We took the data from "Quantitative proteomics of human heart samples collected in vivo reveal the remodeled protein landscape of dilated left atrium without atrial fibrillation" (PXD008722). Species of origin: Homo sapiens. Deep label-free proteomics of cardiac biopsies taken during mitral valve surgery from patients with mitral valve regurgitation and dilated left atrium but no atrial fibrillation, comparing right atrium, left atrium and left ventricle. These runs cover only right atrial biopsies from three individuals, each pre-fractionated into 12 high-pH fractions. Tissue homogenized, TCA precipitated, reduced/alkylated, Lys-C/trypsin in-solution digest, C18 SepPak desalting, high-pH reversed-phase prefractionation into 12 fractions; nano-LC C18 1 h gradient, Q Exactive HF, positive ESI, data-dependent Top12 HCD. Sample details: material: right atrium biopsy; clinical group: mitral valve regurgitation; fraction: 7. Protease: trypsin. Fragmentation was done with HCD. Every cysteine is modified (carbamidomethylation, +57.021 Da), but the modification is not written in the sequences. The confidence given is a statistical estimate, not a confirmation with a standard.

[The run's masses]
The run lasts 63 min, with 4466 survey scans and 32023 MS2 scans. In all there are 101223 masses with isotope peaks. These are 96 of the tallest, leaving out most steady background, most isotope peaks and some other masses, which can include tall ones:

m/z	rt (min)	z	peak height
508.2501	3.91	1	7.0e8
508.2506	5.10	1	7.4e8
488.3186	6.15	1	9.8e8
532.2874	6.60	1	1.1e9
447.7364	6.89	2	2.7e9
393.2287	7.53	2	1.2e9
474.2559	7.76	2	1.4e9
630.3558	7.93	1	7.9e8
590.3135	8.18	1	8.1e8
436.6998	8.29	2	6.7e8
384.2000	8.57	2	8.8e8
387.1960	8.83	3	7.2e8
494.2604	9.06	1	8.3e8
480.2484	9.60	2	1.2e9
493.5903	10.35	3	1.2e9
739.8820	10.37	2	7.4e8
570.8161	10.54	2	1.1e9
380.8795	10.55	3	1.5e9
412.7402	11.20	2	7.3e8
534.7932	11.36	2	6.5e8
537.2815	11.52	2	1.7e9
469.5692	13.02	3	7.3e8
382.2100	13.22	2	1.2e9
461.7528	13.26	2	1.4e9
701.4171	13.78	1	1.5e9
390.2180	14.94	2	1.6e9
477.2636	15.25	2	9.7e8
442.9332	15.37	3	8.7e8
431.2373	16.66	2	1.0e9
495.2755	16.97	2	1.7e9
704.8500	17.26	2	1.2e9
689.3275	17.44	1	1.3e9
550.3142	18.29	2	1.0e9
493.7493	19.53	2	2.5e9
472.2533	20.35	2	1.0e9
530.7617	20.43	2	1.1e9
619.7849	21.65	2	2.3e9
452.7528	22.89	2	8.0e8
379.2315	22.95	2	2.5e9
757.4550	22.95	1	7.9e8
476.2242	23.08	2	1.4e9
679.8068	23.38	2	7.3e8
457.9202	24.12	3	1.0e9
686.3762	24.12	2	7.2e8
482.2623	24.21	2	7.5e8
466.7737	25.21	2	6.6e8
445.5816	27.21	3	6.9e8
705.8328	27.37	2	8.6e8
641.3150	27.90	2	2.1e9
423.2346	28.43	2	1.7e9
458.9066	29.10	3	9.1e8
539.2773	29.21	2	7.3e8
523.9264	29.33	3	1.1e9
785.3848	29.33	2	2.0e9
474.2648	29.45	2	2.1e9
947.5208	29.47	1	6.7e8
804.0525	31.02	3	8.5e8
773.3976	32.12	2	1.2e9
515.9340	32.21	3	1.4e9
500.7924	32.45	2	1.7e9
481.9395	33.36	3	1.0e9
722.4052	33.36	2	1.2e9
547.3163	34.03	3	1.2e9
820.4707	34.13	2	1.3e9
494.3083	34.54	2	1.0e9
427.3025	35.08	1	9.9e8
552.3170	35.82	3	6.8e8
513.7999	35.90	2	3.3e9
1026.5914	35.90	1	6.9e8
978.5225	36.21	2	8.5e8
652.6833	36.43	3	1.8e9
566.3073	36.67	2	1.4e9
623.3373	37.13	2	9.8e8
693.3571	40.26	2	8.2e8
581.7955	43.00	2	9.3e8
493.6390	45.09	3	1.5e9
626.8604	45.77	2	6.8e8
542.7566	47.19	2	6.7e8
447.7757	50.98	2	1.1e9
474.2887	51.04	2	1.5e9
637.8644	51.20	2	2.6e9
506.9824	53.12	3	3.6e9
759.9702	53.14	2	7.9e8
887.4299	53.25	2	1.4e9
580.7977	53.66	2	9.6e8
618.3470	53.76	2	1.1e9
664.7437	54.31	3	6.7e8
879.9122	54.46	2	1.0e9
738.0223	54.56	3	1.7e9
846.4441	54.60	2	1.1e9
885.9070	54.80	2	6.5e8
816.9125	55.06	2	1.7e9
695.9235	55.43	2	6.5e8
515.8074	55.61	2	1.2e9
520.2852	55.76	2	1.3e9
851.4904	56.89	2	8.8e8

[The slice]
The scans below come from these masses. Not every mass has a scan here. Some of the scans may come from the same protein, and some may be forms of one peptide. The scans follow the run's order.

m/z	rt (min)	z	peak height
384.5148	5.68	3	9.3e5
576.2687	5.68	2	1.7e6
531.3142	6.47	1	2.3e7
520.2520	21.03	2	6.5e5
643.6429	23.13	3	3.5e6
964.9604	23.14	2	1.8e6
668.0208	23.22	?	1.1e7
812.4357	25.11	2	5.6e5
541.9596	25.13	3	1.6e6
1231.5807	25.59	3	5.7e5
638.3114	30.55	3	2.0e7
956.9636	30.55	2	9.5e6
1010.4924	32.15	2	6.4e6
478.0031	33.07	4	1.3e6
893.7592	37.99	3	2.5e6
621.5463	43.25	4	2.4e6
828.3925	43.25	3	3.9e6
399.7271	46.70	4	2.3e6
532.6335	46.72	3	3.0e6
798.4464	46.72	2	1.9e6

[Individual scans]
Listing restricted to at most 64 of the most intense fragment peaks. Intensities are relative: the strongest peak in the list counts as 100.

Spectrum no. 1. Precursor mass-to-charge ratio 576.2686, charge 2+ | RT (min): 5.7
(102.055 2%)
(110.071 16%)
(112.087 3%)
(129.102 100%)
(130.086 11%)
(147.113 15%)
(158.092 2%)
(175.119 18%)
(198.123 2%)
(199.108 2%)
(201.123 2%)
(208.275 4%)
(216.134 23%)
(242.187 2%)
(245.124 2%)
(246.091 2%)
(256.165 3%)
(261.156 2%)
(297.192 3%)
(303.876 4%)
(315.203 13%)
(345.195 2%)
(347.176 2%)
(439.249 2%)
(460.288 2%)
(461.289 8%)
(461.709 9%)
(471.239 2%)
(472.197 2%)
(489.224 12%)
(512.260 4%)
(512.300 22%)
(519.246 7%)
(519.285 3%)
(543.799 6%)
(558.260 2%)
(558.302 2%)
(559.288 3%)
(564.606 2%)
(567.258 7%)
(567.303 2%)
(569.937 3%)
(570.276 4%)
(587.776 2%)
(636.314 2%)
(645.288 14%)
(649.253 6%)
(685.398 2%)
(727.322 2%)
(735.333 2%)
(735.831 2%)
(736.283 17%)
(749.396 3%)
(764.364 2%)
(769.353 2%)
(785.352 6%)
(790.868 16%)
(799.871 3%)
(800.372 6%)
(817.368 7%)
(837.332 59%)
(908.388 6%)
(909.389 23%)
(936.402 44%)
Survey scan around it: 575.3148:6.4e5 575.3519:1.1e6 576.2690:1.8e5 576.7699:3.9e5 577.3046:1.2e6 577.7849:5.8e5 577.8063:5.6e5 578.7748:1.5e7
Peak labels:
| m/z | ion |
|---|---|
| 175.119 | y1 |
| 489.224 | y4 |
| 649.253 | y5 |
| 736.283 | y6 |
| 837.332 | y7 |
| 936.402 | y8 |
| 216.134 | b2 |
| 315.203 | b3 |
| 158.092 | y1-NH3 |
| 472.197 | y4-NH3 |
| 198.123 | b2-H2O |
| 199.108 | b2-NH3 |
| 297.192 | b3-H2O |
| 567.258 | p-H2O^2+ |
| 112.087 | imm. R-NH3 |
Suggested sequence: SKVTSCPGCR
Estimated confidence: secure, 99%

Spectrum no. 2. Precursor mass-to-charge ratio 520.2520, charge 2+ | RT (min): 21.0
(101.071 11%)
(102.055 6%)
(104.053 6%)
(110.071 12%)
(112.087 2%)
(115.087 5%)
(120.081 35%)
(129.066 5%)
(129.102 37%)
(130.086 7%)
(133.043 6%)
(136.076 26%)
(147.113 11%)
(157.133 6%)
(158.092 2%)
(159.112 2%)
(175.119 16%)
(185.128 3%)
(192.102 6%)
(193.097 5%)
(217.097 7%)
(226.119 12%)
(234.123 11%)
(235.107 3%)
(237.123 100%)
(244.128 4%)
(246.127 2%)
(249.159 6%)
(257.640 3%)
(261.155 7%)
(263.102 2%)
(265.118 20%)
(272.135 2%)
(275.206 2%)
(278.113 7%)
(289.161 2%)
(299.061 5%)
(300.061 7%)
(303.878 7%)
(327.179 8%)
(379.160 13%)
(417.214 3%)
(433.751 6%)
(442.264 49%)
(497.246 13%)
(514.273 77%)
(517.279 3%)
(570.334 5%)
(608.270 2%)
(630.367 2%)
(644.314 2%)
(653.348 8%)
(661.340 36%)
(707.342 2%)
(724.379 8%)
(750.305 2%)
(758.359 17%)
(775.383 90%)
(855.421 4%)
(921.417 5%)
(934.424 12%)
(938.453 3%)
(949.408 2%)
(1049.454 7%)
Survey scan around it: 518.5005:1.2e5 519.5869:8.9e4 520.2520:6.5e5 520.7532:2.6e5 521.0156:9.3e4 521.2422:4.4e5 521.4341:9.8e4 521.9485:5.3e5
Peak labels:
| m/z | ion |
|---|---|
| 175.119 | y1 |
| 289.161 | y2 |
| 514.273 | y4 |
| 257.640 | y4^2+ |
| 661.340 | y5 |
| 775.383 | y6 |
| 938.453 | y7 |
| 265.118 | b2 |
| 379.160 | b3 |
| 158.092 | y1-NH3 |
| 272.135 | y2-NH3 |
| 497.246 | y4-NH3 |
| 644.314 | y5-NH3 |
| 758.359 | y6-NH3 |
| 921.417 | y7-NH3 |
| 237.123 | a2 |
| 226.119 | int PQ |
| 278.113 | int YN |
| 101.071 | imm. Q |
| 112.087 | imm. R-NH3 |
| 120.081 | imm. F |
| 136.076 | imm. Y |
Suggested sequence: TYNFPQNR
Estimated confidence: secure, 99%

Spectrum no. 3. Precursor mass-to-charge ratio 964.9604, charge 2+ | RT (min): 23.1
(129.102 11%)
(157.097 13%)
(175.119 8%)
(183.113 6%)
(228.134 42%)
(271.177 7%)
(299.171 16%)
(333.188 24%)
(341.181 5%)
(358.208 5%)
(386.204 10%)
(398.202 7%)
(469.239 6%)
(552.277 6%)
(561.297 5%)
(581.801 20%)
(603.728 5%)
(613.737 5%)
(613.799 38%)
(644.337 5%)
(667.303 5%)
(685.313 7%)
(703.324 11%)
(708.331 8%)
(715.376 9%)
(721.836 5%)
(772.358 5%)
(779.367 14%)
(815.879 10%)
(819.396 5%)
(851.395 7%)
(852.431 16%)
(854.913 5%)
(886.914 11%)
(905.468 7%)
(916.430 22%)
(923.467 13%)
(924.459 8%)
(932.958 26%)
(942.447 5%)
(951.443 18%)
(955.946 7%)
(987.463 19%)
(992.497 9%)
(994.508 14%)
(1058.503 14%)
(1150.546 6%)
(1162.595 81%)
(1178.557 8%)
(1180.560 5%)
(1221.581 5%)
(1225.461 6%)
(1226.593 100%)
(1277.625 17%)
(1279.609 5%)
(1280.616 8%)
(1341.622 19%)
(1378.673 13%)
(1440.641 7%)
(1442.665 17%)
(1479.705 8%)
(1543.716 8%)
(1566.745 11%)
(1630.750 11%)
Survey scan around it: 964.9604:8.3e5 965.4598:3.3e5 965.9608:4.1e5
Peak labels:
| m/z | ion |
|---|---|
| 175.119 | y1 |
| 333.188 | y3 |
| 561.297 | y5 |
| 708.331 | y6 |
| 779.367 | y7 |
| 916.430 | y8 |
| 987.463 | y9 |
| 1058.503 | y10 |
| 1226.593 | y12 |
| 613.799 | y12^2+ |
| 1341.622 | y13 |
| 1442.665 | y14 |
| 721.836 | y14^2+ |
| 1543.716 | y15 |
| 772.358 | y15^2+ |
| 1630.750 | y16 |
| 815.879 | y16^2+ |
| 851.395 | y17^2+ |
| 886.914 | y18^2+ |
| 157.097 | b2 |
| 228.134 | b3 |
| 299.171 | b4 |
| 386.204 | b5 |
| 703.324 | b8 |
| 942.447 | b11 |
| 1150.546 | b13 |
| 1221.581 | b14 |
| 644.337 | y6-CH4SO |
| 715.376 | y7-CH4SO |
| 852.431 | y8-CH4SO |
| 923.467 | y9-CH4SO |
| 994.508 | y10-CH4SO |
| 1162.595 | y12-CH4SO |
| 581.801 | y12-CH4SO^2+ |
| 1277.625 | y13-CH4SO |
| 1378.673 | y14-CH4SO |
| 1566.745 | y16-CH4SO |
| 819.396 | y17-CH4SO^2+ |
| 854.913 | y18-CH4SO^2+ |
| 469.239 | b6-H2O |
| 685.313 | b8-H2O |
| 129.102 | a2 |
| 271.177 | a4 |
| 358.208 | a5 |
| 932.958 | p-CH4SO^2+ |
| 955.946 | p-H2O^2+ |
Suggested sequence: GVAASTTDPAAAHAM(+15.99)LDSAR
Estimated confidence: secure, 99%

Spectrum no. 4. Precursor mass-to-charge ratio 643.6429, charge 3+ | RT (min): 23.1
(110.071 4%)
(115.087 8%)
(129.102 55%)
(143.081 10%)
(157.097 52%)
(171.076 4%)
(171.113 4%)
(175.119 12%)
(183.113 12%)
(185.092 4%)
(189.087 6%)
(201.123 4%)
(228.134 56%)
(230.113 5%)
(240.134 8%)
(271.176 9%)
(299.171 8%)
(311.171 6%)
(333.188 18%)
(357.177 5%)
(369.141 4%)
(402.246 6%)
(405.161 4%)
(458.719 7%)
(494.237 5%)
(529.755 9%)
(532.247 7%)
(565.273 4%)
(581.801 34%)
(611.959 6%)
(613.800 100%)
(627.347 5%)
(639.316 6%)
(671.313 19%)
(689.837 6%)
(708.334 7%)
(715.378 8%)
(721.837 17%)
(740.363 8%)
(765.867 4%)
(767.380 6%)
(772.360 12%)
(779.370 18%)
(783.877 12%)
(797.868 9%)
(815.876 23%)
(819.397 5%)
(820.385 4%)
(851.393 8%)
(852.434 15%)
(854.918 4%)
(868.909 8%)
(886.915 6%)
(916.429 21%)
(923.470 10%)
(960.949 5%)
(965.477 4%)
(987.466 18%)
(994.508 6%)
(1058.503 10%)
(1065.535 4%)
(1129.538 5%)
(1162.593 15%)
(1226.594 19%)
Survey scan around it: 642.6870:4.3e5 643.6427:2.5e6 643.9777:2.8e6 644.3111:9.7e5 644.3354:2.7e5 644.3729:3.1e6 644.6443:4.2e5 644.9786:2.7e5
The same neutral mass as scan 3, at another charge and at about the same time. Recurring here: that scan's y10, y12, y12^2+, y14^2+, y15^2+, y16^2+, y17^2+ and y18^2+.
Peak labels:
| m/z | ion |
|---|---|
| 175.119 | y1 |
| 333.188 | y3 |
| 708.334 | y6 |
| 779.370 | y7 |
| 916.429 | y8 |
| 458.719 | y8^2+ |
| 987.466 | y9 |
| 494.237 | y9^2+ |
| 1058.503 | y10 |
| 529.755 | y10^2+ |
| 1129.538 | y11 |
| 565.273 | y11^2+ |
| 1226.594 | y12 |
| 613.800 | y12^2+ |
| 671.313 | y13^2+ |
| 721.837 | y14^2+ |
| 772.360 | y15^2+ |
| 815.876 | y16^2+ |
| 851.393 | y17^2+ |
| 886.915 | y18^2+ |
| 157.097 | b2 |
| 228.134 | b3 |
| 299.171 | b4 |
| 852.434 | y8-CH4SO |
| 923.470 | y9-CH4SO |
| 994.508 | y10-CH4SO |
| 1065.535 | y11-CH4SO |
| 1162.593 | y12-CH4SO |
| 581.801 | y12-CH4SO^2+ |
| 639.316 | y13-CH4SO^2+ |
| 689.837 | y14-CH4SO^2+ |
| 740.363 | y15-CH4SO^2+ |
| 783.877 | y16-CH4SO^2+ |
| 819.397 | y17-CH4SO^2+ |
| 854.918 | y18-CH4SO^2+ |
| 129.102 | a2 |
| 271.176 | a4 |
| 115.087 | int AA-CO |
| 143.081 | int AA |
| 171.076 | int ST-H2O |
| 171.113 | int VA |
| 189.087 | int ST |
| 230.113 | int AAS |
| 240.134 | int PAA |
| 311.171 | int PAAA |
| 405.161 | int STTD |
| 110.071 | imm. H |
Suggested sequence: GVAASTTDPAAAHAM(+15.99)LDSAR
Estimated confidence: secure, 99%

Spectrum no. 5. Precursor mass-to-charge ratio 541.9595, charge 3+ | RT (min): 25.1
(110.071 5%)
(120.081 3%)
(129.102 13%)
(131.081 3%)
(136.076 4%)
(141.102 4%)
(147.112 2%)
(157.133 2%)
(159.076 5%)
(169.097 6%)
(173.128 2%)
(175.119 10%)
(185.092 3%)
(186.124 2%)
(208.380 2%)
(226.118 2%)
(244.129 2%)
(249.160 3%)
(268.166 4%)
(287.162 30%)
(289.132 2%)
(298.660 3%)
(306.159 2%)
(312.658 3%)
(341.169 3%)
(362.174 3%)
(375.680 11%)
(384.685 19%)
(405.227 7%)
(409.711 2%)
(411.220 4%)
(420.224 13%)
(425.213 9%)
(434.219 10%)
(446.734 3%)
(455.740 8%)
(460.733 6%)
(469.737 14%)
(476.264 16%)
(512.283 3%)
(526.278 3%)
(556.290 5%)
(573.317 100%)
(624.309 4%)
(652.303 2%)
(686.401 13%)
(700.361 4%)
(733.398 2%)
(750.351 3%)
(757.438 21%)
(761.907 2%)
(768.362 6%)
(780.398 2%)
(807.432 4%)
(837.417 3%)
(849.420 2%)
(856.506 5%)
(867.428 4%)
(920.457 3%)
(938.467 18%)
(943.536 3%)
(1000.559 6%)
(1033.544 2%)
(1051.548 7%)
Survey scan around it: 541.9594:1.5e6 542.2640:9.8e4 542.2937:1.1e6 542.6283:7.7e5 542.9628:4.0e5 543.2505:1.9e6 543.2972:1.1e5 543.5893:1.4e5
Peak labels:
| m/z | ion |
|---|---|
| 175.119 | y1 |
| 306.159 | y2 |
| 405.227 | y3 |
| 476.264 | y4 |
| 573.317 | y5 |
| 287.162 | y5^2+ |
| 686.401 | y6 |
| 757.438 | y7 |
| 856.506 | y8 |
| 943.536 | y9 |
| 1000.559 | y10 |
| 733.398 | y14^2+ |
| 761.907 | y15^2+ |
| 159.076 | b2 |
| 244.129 | b5^2+ |
| 624.309 | b6 |
| 312.658 | b6^2+ |
| 341.169 | b7^2+ |
| 768.362 | b8 |
| 384.685 | b8^2+ |
| 867.428 | b9 |
| 434.219 | b9^2+ |
| 938.467 | b10 |
| 469.737 | b10^2+ |
| 1051.548 | b11 |
| 526.278 | b11^2+ |
| 289.132 | y2-NH3 |
| 556.290 | y5-NH3 |
| 750.351 | b8-H2O |
| 375.680 | b8-H2O^2+ |
| 849.420 | b9-H2O |
| 425.213 | b9-H2O^2+ |
| 920.457 | b10-H2O |
| 460.733 | b10-H2O^2+ |
| 1033.544 | b11-H2O |
| 131.081 | a2 |
| 141.102 | int PA-CO |
| 169.097 | int PA |
| 186.124 | int GK |
| 268.166 | int PAV |
| 110.071 | imm. H |
Suggested sequence: TGKAEHGSVALPAVMR
Estimated confidence: secure, 99%

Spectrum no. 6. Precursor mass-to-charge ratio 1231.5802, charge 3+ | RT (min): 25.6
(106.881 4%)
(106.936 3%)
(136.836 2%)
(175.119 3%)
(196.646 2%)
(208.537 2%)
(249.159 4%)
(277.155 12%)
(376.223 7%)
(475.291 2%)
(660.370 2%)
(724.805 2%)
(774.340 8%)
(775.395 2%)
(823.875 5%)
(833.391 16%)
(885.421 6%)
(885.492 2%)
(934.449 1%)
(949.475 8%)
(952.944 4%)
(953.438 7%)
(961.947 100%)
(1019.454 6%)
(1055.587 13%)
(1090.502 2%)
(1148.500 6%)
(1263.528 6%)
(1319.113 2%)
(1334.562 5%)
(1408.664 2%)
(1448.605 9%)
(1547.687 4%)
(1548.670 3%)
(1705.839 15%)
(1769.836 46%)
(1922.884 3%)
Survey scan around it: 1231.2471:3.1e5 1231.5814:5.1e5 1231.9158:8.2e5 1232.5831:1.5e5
Peak labels: no assignments
Suggested sequence: unidentified

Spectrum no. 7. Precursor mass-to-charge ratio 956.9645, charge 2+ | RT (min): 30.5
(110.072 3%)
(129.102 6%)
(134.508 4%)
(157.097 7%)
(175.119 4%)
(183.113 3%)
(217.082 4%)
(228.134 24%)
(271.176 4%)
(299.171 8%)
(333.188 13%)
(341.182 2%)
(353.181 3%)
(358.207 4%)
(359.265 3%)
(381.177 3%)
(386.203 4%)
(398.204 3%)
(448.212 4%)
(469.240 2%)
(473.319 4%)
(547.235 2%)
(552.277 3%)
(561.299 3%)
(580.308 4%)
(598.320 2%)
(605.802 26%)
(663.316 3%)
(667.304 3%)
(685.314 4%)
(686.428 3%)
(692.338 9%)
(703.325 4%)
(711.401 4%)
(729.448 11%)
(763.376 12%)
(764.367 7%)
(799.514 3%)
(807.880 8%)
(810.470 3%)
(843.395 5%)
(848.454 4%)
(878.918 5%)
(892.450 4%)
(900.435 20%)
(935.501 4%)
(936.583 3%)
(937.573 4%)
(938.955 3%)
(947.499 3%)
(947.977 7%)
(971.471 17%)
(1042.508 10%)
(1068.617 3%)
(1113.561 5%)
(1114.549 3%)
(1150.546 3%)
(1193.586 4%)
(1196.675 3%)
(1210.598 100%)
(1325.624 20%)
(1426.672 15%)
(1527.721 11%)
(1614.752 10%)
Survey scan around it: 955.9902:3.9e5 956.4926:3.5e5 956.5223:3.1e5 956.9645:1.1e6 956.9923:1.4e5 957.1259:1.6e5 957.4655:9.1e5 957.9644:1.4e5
Compared with scan 3, the neutral mass is about 15.99 Da lighter. Recurring here: that scan's b3, b4, b5, b8, b13, y1, y3 and y5. Shifted by that mass: scan 3's y6 to 692.338, y7 to 763.376, y8 to 900.435, y9 to 971.471, y10 to 1042.508.
Peak labels:
| m/z | ion |
|---|---|
| 175.119 | y1 |
| 333.188 | y3 |
| 448.212 | y4 |
| 561.299 | y5 |
| 692.338 | y6 |
| 763.376 | y7 |
| 900.435 | y8 |
| 971.471 | y9 |
| 1042.508 | y10 |
| 1210.598 | y12 |
| 605.802 | y12^2+ |
| 1325.624 | y13 |
| 663.316 | y13^2+ |
| 1426.672 | y14 |
| 1527.721 | y15 |
| 764.367 | y15^2+ |
| 1614.752 | y16 |
| 807.880 | y16^2+ |
| 843.395 | y17^2+ |
| 878.918 | y18^2+ |
| 157.097 | b2 |
| 228.134 | b3 |
| 299.171 | b4 |
| 386.203 | b5 |
| 703.325 | b8 |
| 1150.546 | b13 |
| 469.240 | b6-H2O |
| 685.314 | b8-H2O |
| 129.102 | a2 |
| 271.176 | a4 |
| 358.207 | a5 |
| 217.082 | int TD |
| 110.072 | imm. H |
Suggested sequence: GVAASTTDPAAAHAMLDSAR
Estimated confidence: secure, 99%

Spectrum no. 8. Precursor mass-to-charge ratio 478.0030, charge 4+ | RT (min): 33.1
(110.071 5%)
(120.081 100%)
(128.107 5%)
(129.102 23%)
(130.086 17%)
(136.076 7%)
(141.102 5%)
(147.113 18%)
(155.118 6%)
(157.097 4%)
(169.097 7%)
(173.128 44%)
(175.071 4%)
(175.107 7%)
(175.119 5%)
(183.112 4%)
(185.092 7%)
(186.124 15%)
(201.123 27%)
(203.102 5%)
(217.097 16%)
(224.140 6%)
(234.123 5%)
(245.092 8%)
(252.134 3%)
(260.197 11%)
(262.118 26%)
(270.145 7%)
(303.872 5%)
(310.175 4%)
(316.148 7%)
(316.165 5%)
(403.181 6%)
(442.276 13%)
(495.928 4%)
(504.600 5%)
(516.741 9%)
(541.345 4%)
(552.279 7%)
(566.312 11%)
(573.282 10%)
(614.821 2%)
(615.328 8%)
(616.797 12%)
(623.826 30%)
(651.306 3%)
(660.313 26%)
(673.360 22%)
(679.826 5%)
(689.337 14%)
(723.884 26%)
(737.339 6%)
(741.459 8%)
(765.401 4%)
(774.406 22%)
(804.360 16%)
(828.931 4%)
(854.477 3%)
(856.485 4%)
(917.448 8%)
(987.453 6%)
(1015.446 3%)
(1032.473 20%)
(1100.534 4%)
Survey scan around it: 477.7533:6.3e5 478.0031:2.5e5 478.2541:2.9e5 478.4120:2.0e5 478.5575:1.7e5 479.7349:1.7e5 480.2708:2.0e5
Peak labels:
| m/z | ion |
|---|---|
| 147.113 | y1 |
| 260.197 | y2 |
| 615.328 | y5 |
| 566.312 | y9^2+ |
| 623.826 | y10^2+ |
| 673.360 | y11^2+ |
| 723.884 | y12^2+ |
| 774.406 | y13^2+ |
| 262.118 | b2 |
| 129.102 | y1-H2O |
| 130.086 | y1-NH3 |
| 614.821 | y10-H2O^2+ |
| 765.401 | y13-H2O^2+ |
| 245.092 | b2-NH3 |
| 234.123 | a2 |
| 173.128 | int VT-CO |
| 175.107 | int TT-CO |
| 183.112 | int VT-H2O |
| 185.092 | int TT-H2O |
| 201.123 | int VT |
| 203.102 | int TT |
| 316.148 | int TVD |
| 120.081 | imm. F |
Suggested sequence: FNVTTVDMTRKPEELK as its M+1 isotope
Estimated confidence: secure, 99%

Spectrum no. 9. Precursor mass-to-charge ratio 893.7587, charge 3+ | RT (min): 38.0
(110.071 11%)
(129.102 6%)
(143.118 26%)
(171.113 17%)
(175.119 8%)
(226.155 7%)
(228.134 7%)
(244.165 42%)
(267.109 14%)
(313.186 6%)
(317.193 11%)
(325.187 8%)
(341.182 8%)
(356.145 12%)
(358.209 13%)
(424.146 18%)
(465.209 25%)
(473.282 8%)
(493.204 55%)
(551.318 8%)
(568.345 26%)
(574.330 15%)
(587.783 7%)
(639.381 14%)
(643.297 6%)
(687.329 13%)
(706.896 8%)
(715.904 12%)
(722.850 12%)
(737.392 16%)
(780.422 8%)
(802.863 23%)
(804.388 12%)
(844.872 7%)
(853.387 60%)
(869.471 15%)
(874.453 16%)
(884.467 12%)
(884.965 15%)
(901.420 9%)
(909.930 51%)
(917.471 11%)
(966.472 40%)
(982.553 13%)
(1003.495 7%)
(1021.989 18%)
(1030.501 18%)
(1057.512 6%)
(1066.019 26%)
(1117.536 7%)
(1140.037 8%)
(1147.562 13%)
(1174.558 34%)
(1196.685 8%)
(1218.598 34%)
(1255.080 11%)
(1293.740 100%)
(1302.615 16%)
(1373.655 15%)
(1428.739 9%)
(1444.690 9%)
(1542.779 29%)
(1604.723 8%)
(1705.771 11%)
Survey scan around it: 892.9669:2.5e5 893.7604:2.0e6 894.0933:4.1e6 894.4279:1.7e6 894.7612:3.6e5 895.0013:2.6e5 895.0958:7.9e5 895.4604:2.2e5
Peak labels:
| m/z | ion |
|---|---|
| 175.119 | y1 |
| 317.193 | y3 |
| 473.282 | y5 |
| 574.330 | y6 |
| 737.392 | y7 |
| 874.453 | y8 |
| 1003.495 | y9 |
| 1117.536 | y10 |
| 1174.558 | y11 |
| 587.783 | y11^2+ |
| 1302.615 | y12 |
| 1373.655 | y13 |
| 687.329 | y13^2+ |
| 1444.690 | y14 |
| 722.850 | y14^2+ |
| 1604.723 | y15 |
| 802.863 | y15^2+ |
| 1705.771 | y16 |
| 853.387 | y16^2+ |
| 909.930 | y17^2+ |
| 966.472 | y18^2+ |
| 1030.501 | y19^2+ |
| 1066.019 | y20^2+ |
| 1255.080 | y24^2+ |
| 171.113 | b2 |
| 228.134 | b3 |
| 643.297 | y12-NH3^2+ |
| 844.872 | y16-NH3^2+ |
| 901.420 | y17-NH3^2+ |
| 1021.989 | y19-NH3^2+ |
| 1057.512 | y20-NH3^2+ |
| 143.118 | a2 |
| 267.109 | int EH |
| 313.186 | int AQL |
| 110.071 | imm. H |
Suggested sequence: AVGSSM(+15.99)AQLLTCAAQGNEHYTGVAAR
Estimated confidence: secure, 99%

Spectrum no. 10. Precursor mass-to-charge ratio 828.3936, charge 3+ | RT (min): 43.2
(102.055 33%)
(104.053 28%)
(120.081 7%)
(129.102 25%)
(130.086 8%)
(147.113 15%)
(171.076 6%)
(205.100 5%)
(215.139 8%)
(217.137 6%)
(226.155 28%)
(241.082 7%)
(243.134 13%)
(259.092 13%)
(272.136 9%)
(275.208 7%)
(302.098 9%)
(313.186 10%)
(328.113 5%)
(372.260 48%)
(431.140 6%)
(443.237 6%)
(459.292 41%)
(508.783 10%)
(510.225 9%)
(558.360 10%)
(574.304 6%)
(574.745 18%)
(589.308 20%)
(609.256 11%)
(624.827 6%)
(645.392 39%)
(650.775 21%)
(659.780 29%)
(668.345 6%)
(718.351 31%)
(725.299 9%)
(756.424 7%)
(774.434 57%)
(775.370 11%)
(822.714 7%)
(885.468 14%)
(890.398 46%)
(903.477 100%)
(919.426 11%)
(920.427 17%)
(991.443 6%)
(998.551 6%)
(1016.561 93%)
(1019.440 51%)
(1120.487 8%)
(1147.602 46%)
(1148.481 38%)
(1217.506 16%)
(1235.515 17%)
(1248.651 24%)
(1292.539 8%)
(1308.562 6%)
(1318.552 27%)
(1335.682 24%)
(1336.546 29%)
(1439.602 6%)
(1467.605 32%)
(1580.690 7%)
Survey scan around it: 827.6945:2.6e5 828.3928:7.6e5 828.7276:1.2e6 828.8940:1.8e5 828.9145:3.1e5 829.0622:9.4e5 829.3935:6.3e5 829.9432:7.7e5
Peak labels:
| m/z | ion |
|---|---|
| 147.113 | y1 |
| 275.208 | y2 |
| 372.260 | y3 |
| 459.292 | y4 |
| 558.360 | y5 |
| 645.392 | y6 |
| 774.434 | y7 |
| 903.477 | y8 |
| 1016.561 | y9 |
| 508.783 | y9^2+ |
| 1147.602 | y10 |
| 574.304 | y10^2+ |
| 1248.651 | y11 |
| 624.827 | y11^2+ |
| 1335.682 | y12 |
| 668.345 | y12^2+ |
| 272.136 | b2 |
| 589.308 | b5 |
| 718.351 | b6 |
| 775.370 | b7 |
| 890.398 | b8 |
| 1019.440 | b9 |
| 510.225 | b9^2+ |
| 1148.481 | b10 |
| 574.745 | b10^2+ |
| 1235.515 | b11 |
| 1467.605 | b13 |
| 1580.690 | b14 |
| 129.102 | y1-H2O |
| 130.086 | y1-NH3 |
| 756.424 | y7-H2O |
| 885.468 | y8-H2O |
| 443.237 | y8-H2O^2+ |
| 998.551 | y9-H2O |
| 1217.506 | b11-H2O |
| 609.256 | b11-H2O^2+ |
| 1318.552 | b12-H2O |
| 659.780 | b12-H2O^2+ |
| 725.299 | b13-H2O^2+ |
| 991.443 | a9 |
| 1120.487 | a10 |
| 1439.602 | a13 |
| 822.714 | p-NH3^3+ |
| 215.139 | int LE-CO |
| 226.155 | int PK |
| 241.082 | int EE-H2O |
| 243.134 | int LE |
| 259.092 | int EE |
| 302.098 | int EGD |
| 313.186 | int SPK |
| 431.140 | int EGDE |
| 102.055 | imm. E |
| 104.053 | imm. M |
| 120.081 | imm. F |
Suggested sequence: DRFGLEGDEESTMLEESVSPKK
Estimated confidence: secure, 99%

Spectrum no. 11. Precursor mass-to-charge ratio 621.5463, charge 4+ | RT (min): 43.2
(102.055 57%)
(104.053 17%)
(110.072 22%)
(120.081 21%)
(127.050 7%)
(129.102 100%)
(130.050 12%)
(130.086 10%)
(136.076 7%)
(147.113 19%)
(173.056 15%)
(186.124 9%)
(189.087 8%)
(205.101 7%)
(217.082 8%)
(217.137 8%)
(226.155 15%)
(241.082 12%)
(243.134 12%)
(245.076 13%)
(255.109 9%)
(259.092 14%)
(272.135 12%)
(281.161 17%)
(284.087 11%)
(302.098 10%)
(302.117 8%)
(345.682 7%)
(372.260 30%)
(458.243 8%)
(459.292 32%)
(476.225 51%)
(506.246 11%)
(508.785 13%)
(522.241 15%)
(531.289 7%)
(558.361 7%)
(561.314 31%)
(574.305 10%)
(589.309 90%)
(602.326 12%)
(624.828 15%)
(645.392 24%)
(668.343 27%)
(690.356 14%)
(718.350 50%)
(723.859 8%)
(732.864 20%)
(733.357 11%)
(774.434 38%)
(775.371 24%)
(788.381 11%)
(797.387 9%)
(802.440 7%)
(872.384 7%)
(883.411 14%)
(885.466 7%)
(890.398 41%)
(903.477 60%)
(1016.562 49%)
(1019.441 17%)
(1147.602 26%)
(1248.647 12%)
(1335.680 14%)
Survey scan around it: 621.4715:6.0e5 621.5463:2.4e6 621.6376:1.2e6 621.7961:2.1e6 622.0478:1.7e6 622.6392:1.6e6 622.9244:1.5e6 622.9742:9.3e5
Same neutral mass as scan 10, in a different charge state and at about the same time. Recurring here: scan 10's y9, y9^2+, y10, y10^2+, y11, y11^2+, y12 and y12^2+.
Peak labels:
| m/z | ion |
|---|---|
| 147.113 | y1 |
| 372.260 | y3 |
| 459.292 | y4 |
| 558.361 | y5 |
| 645.392 | y6 |
| 774.434 | y7 |
| 903.477 | y8 |
| 1016.562 | y9 |
| 508.785 | y9^2+ |
| 1147.602 | y10 |
| 574.305 | y10^2+ |
| 1248.647 | y11 |
| 624.828 | y11^2+ |
| 1335.680 | y12 |
| 668.343 | y12^2+ |
| 732.864 | y13^2+ |
| 797.387 | y14^2+ |
| 883.411 | y16^2+ |
| 272.135 | b2 |
| 476.225 | b4 |
| 589.309 | b5 |
| 718.350 | b6 |
| 775.371 | b7 |
| 890.398 | b8 |
| 1019.441 | b9 |
| 129.102 | y1-H2O |
| 130.086 | y1-NH3 |
| 885.466 | y8-H2O |
| 723.859 | y13-H2O^2+ |
| 788.381 | y14-H2O^2+ |
| 255.109 | b2-NH3 |
| 872.384 | b8-H2O |
| 561.314 | a5 |
| 690.356 | a6 |
| 173.056 | int GD |
| 189.087 | int ST |
| 217.082 | int ES |
| 226.155 | int PK |
| 241.082 | int EE-H2O |
| 243.134 | int LE |
| 245.076 | int DE |
| 259.092 | int EE |
| 284.087 | int EGD-H2O |
| 302.098 | int EGD |
| 102.055 | imm. E |
| 104.053 | imm. M |
| 120.081 | imm. F |
Suggested sequence: DRFGLEGDEESTMLEESVSPKK
Estimated confidence: secure, 99%

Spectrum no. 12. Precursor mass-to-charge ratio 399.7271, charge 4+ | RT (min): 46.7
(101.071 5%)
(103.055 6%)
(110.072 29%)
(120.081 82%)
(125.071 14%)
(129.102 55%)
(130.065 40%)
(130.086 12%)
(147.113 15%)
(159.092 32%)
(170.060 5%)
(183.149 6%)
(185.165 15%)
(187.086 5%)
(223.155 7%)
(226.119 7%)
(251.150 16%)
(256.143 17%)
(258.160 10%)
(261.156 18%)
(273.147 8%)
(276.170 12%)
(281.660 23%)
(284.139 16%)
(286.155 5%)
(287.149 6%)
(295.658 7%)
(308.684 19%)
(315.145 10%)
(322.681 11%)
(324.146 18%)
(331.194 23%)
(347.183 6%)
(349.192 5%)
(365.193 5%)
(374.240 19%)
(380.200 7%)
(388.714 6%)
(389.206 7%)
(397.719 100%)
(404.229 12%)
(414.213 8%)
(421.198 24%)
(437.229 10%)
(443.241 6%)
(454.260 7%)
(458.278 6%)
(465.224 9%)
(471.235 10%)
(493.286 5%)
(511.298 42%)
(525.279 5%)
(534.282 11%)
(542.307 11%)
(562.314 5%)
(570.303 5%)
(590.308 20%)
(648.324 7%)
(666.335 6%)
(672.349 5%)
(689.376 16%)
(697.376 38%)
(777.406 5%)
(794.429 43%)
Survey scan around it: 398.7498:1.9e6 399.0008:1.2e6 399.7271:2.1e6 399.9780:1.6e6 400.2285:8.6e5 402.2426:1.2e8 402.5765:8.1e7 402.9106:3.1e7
Peak labels:
| m/z | ion |
|---|---|
| 147.113 | y1 |
| 261.156 | y2 |
| 374.240 | y3 |
| 511.298 | y4 |
| 697.376 | y5 |
| 349.192 | y5^2+ |
| 794.429 | y6 |
| 397.719 | y6^2+ |
| 454.260 | y7^2+ |
| 276.170 | b2 |
| 404.229 | b3 |
| 590.308 | b4 |
| 295.658 | b4^2+ |
| 689.376 | b5 |
| 129.102 | y1-H2O |
| 130.086 | y1-NH3 |
| 493.286 | y4-H2O |
| 777.406 | y6-NH3 |
| 389.206 | y6-NH3^2+ |
| 258.160 | b2-H2O |
| 672.349 | b5-NH3 |
| 562.314 | a4 |
| 223.155 | int HL-CO |
| 251.150 | int HL |
| 256.143 | int PW-CO |
| 284.139 | int PW |
| 286.155 | int WV |
| 287.149 | int QW-CO |
| 315.145 | int QW |
| 324.146 | int WH |
| 365.193 | int HLN |
| 414.213 | int QWV |
| 421.198 | int PWH |
| 437.229 | int WHL |
| 443.241 | int KQW |
| 534.282 | int IPWH |
| 542.307 | int KQWV |
| 648.324 | int PWHLN |
| 101.071 | imm. Q |
| 110.072 | imm. H |
| 120.081 | imm. F |
| 159.092 | imm. W |
Suggested sequence: FKQWVIPWHLNK
Estimated confidence: secure, 99%

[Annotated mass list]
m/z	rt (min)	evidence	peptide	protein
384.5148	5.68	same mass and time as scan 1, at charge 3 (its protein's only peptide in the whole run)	SKVTSCPGCR	MIOS (rests on one peptide)
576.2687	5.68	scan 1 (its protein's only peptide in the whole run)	SKVTSCPGCR	MIOS (rests on one peptide)
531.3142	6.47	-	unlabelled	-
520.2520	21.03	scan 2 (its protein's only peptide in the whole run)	TYNFPQNR	MTRF1L (rests on one peptide)
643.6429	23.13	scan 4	GVAASTTDPAAAHAM(+15.99)LDSAR	TLN2
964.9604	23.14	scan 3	GVAASTTDPAAAHAM(+15.99)LDSAR	TLN2
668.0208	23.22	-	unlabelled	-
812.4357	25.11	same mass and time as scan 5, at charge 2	TGKAEHGSVALPAVMR	TLN2
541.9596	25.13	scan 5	TGKAEHGSVALPAVMR	TLN2
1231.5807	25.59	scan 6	unlabelled	-
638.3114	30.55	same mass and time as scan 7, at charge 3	GVAASTTDPAAAHAMLDSAR	TLN2
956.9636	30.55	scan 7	GVAASTTDPAAAHAMLDSAR	TLN2
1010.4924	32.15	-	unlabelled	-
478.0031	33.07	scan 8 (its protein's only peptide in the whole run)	FNVTTVDMTRKPEELK as its M+1 isotope	CLIC2 (rests on one peptide)
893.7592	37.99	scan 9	AVGSSM(+15.99)AQLLTCAAQGNEHYTGVAAR	TLN2
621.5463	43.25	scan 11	DRFGLEGDEESTMLEESVSPKK	TLN2
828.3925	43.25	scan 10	DRFGLEGDEESTMLEESVSPKK	TLN2
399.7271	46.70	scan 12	FKQWVIPWHLNK	MRPL47
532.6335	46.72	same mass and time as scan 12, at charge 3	FKQWVIPWHLNK	MRPL47
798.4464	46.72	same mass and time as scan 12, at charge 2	FKQWVIPWHLNK	MRPL47

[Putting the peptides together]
- Scans 3, 4, 5, 7, 9, 10 and 11: 4 peptides of Talin-2 (TLN2, Q9Y4G6). These scans cover residues 410-431, 442-457, 1099-1124 and 1139-1158 of its 2542 residues.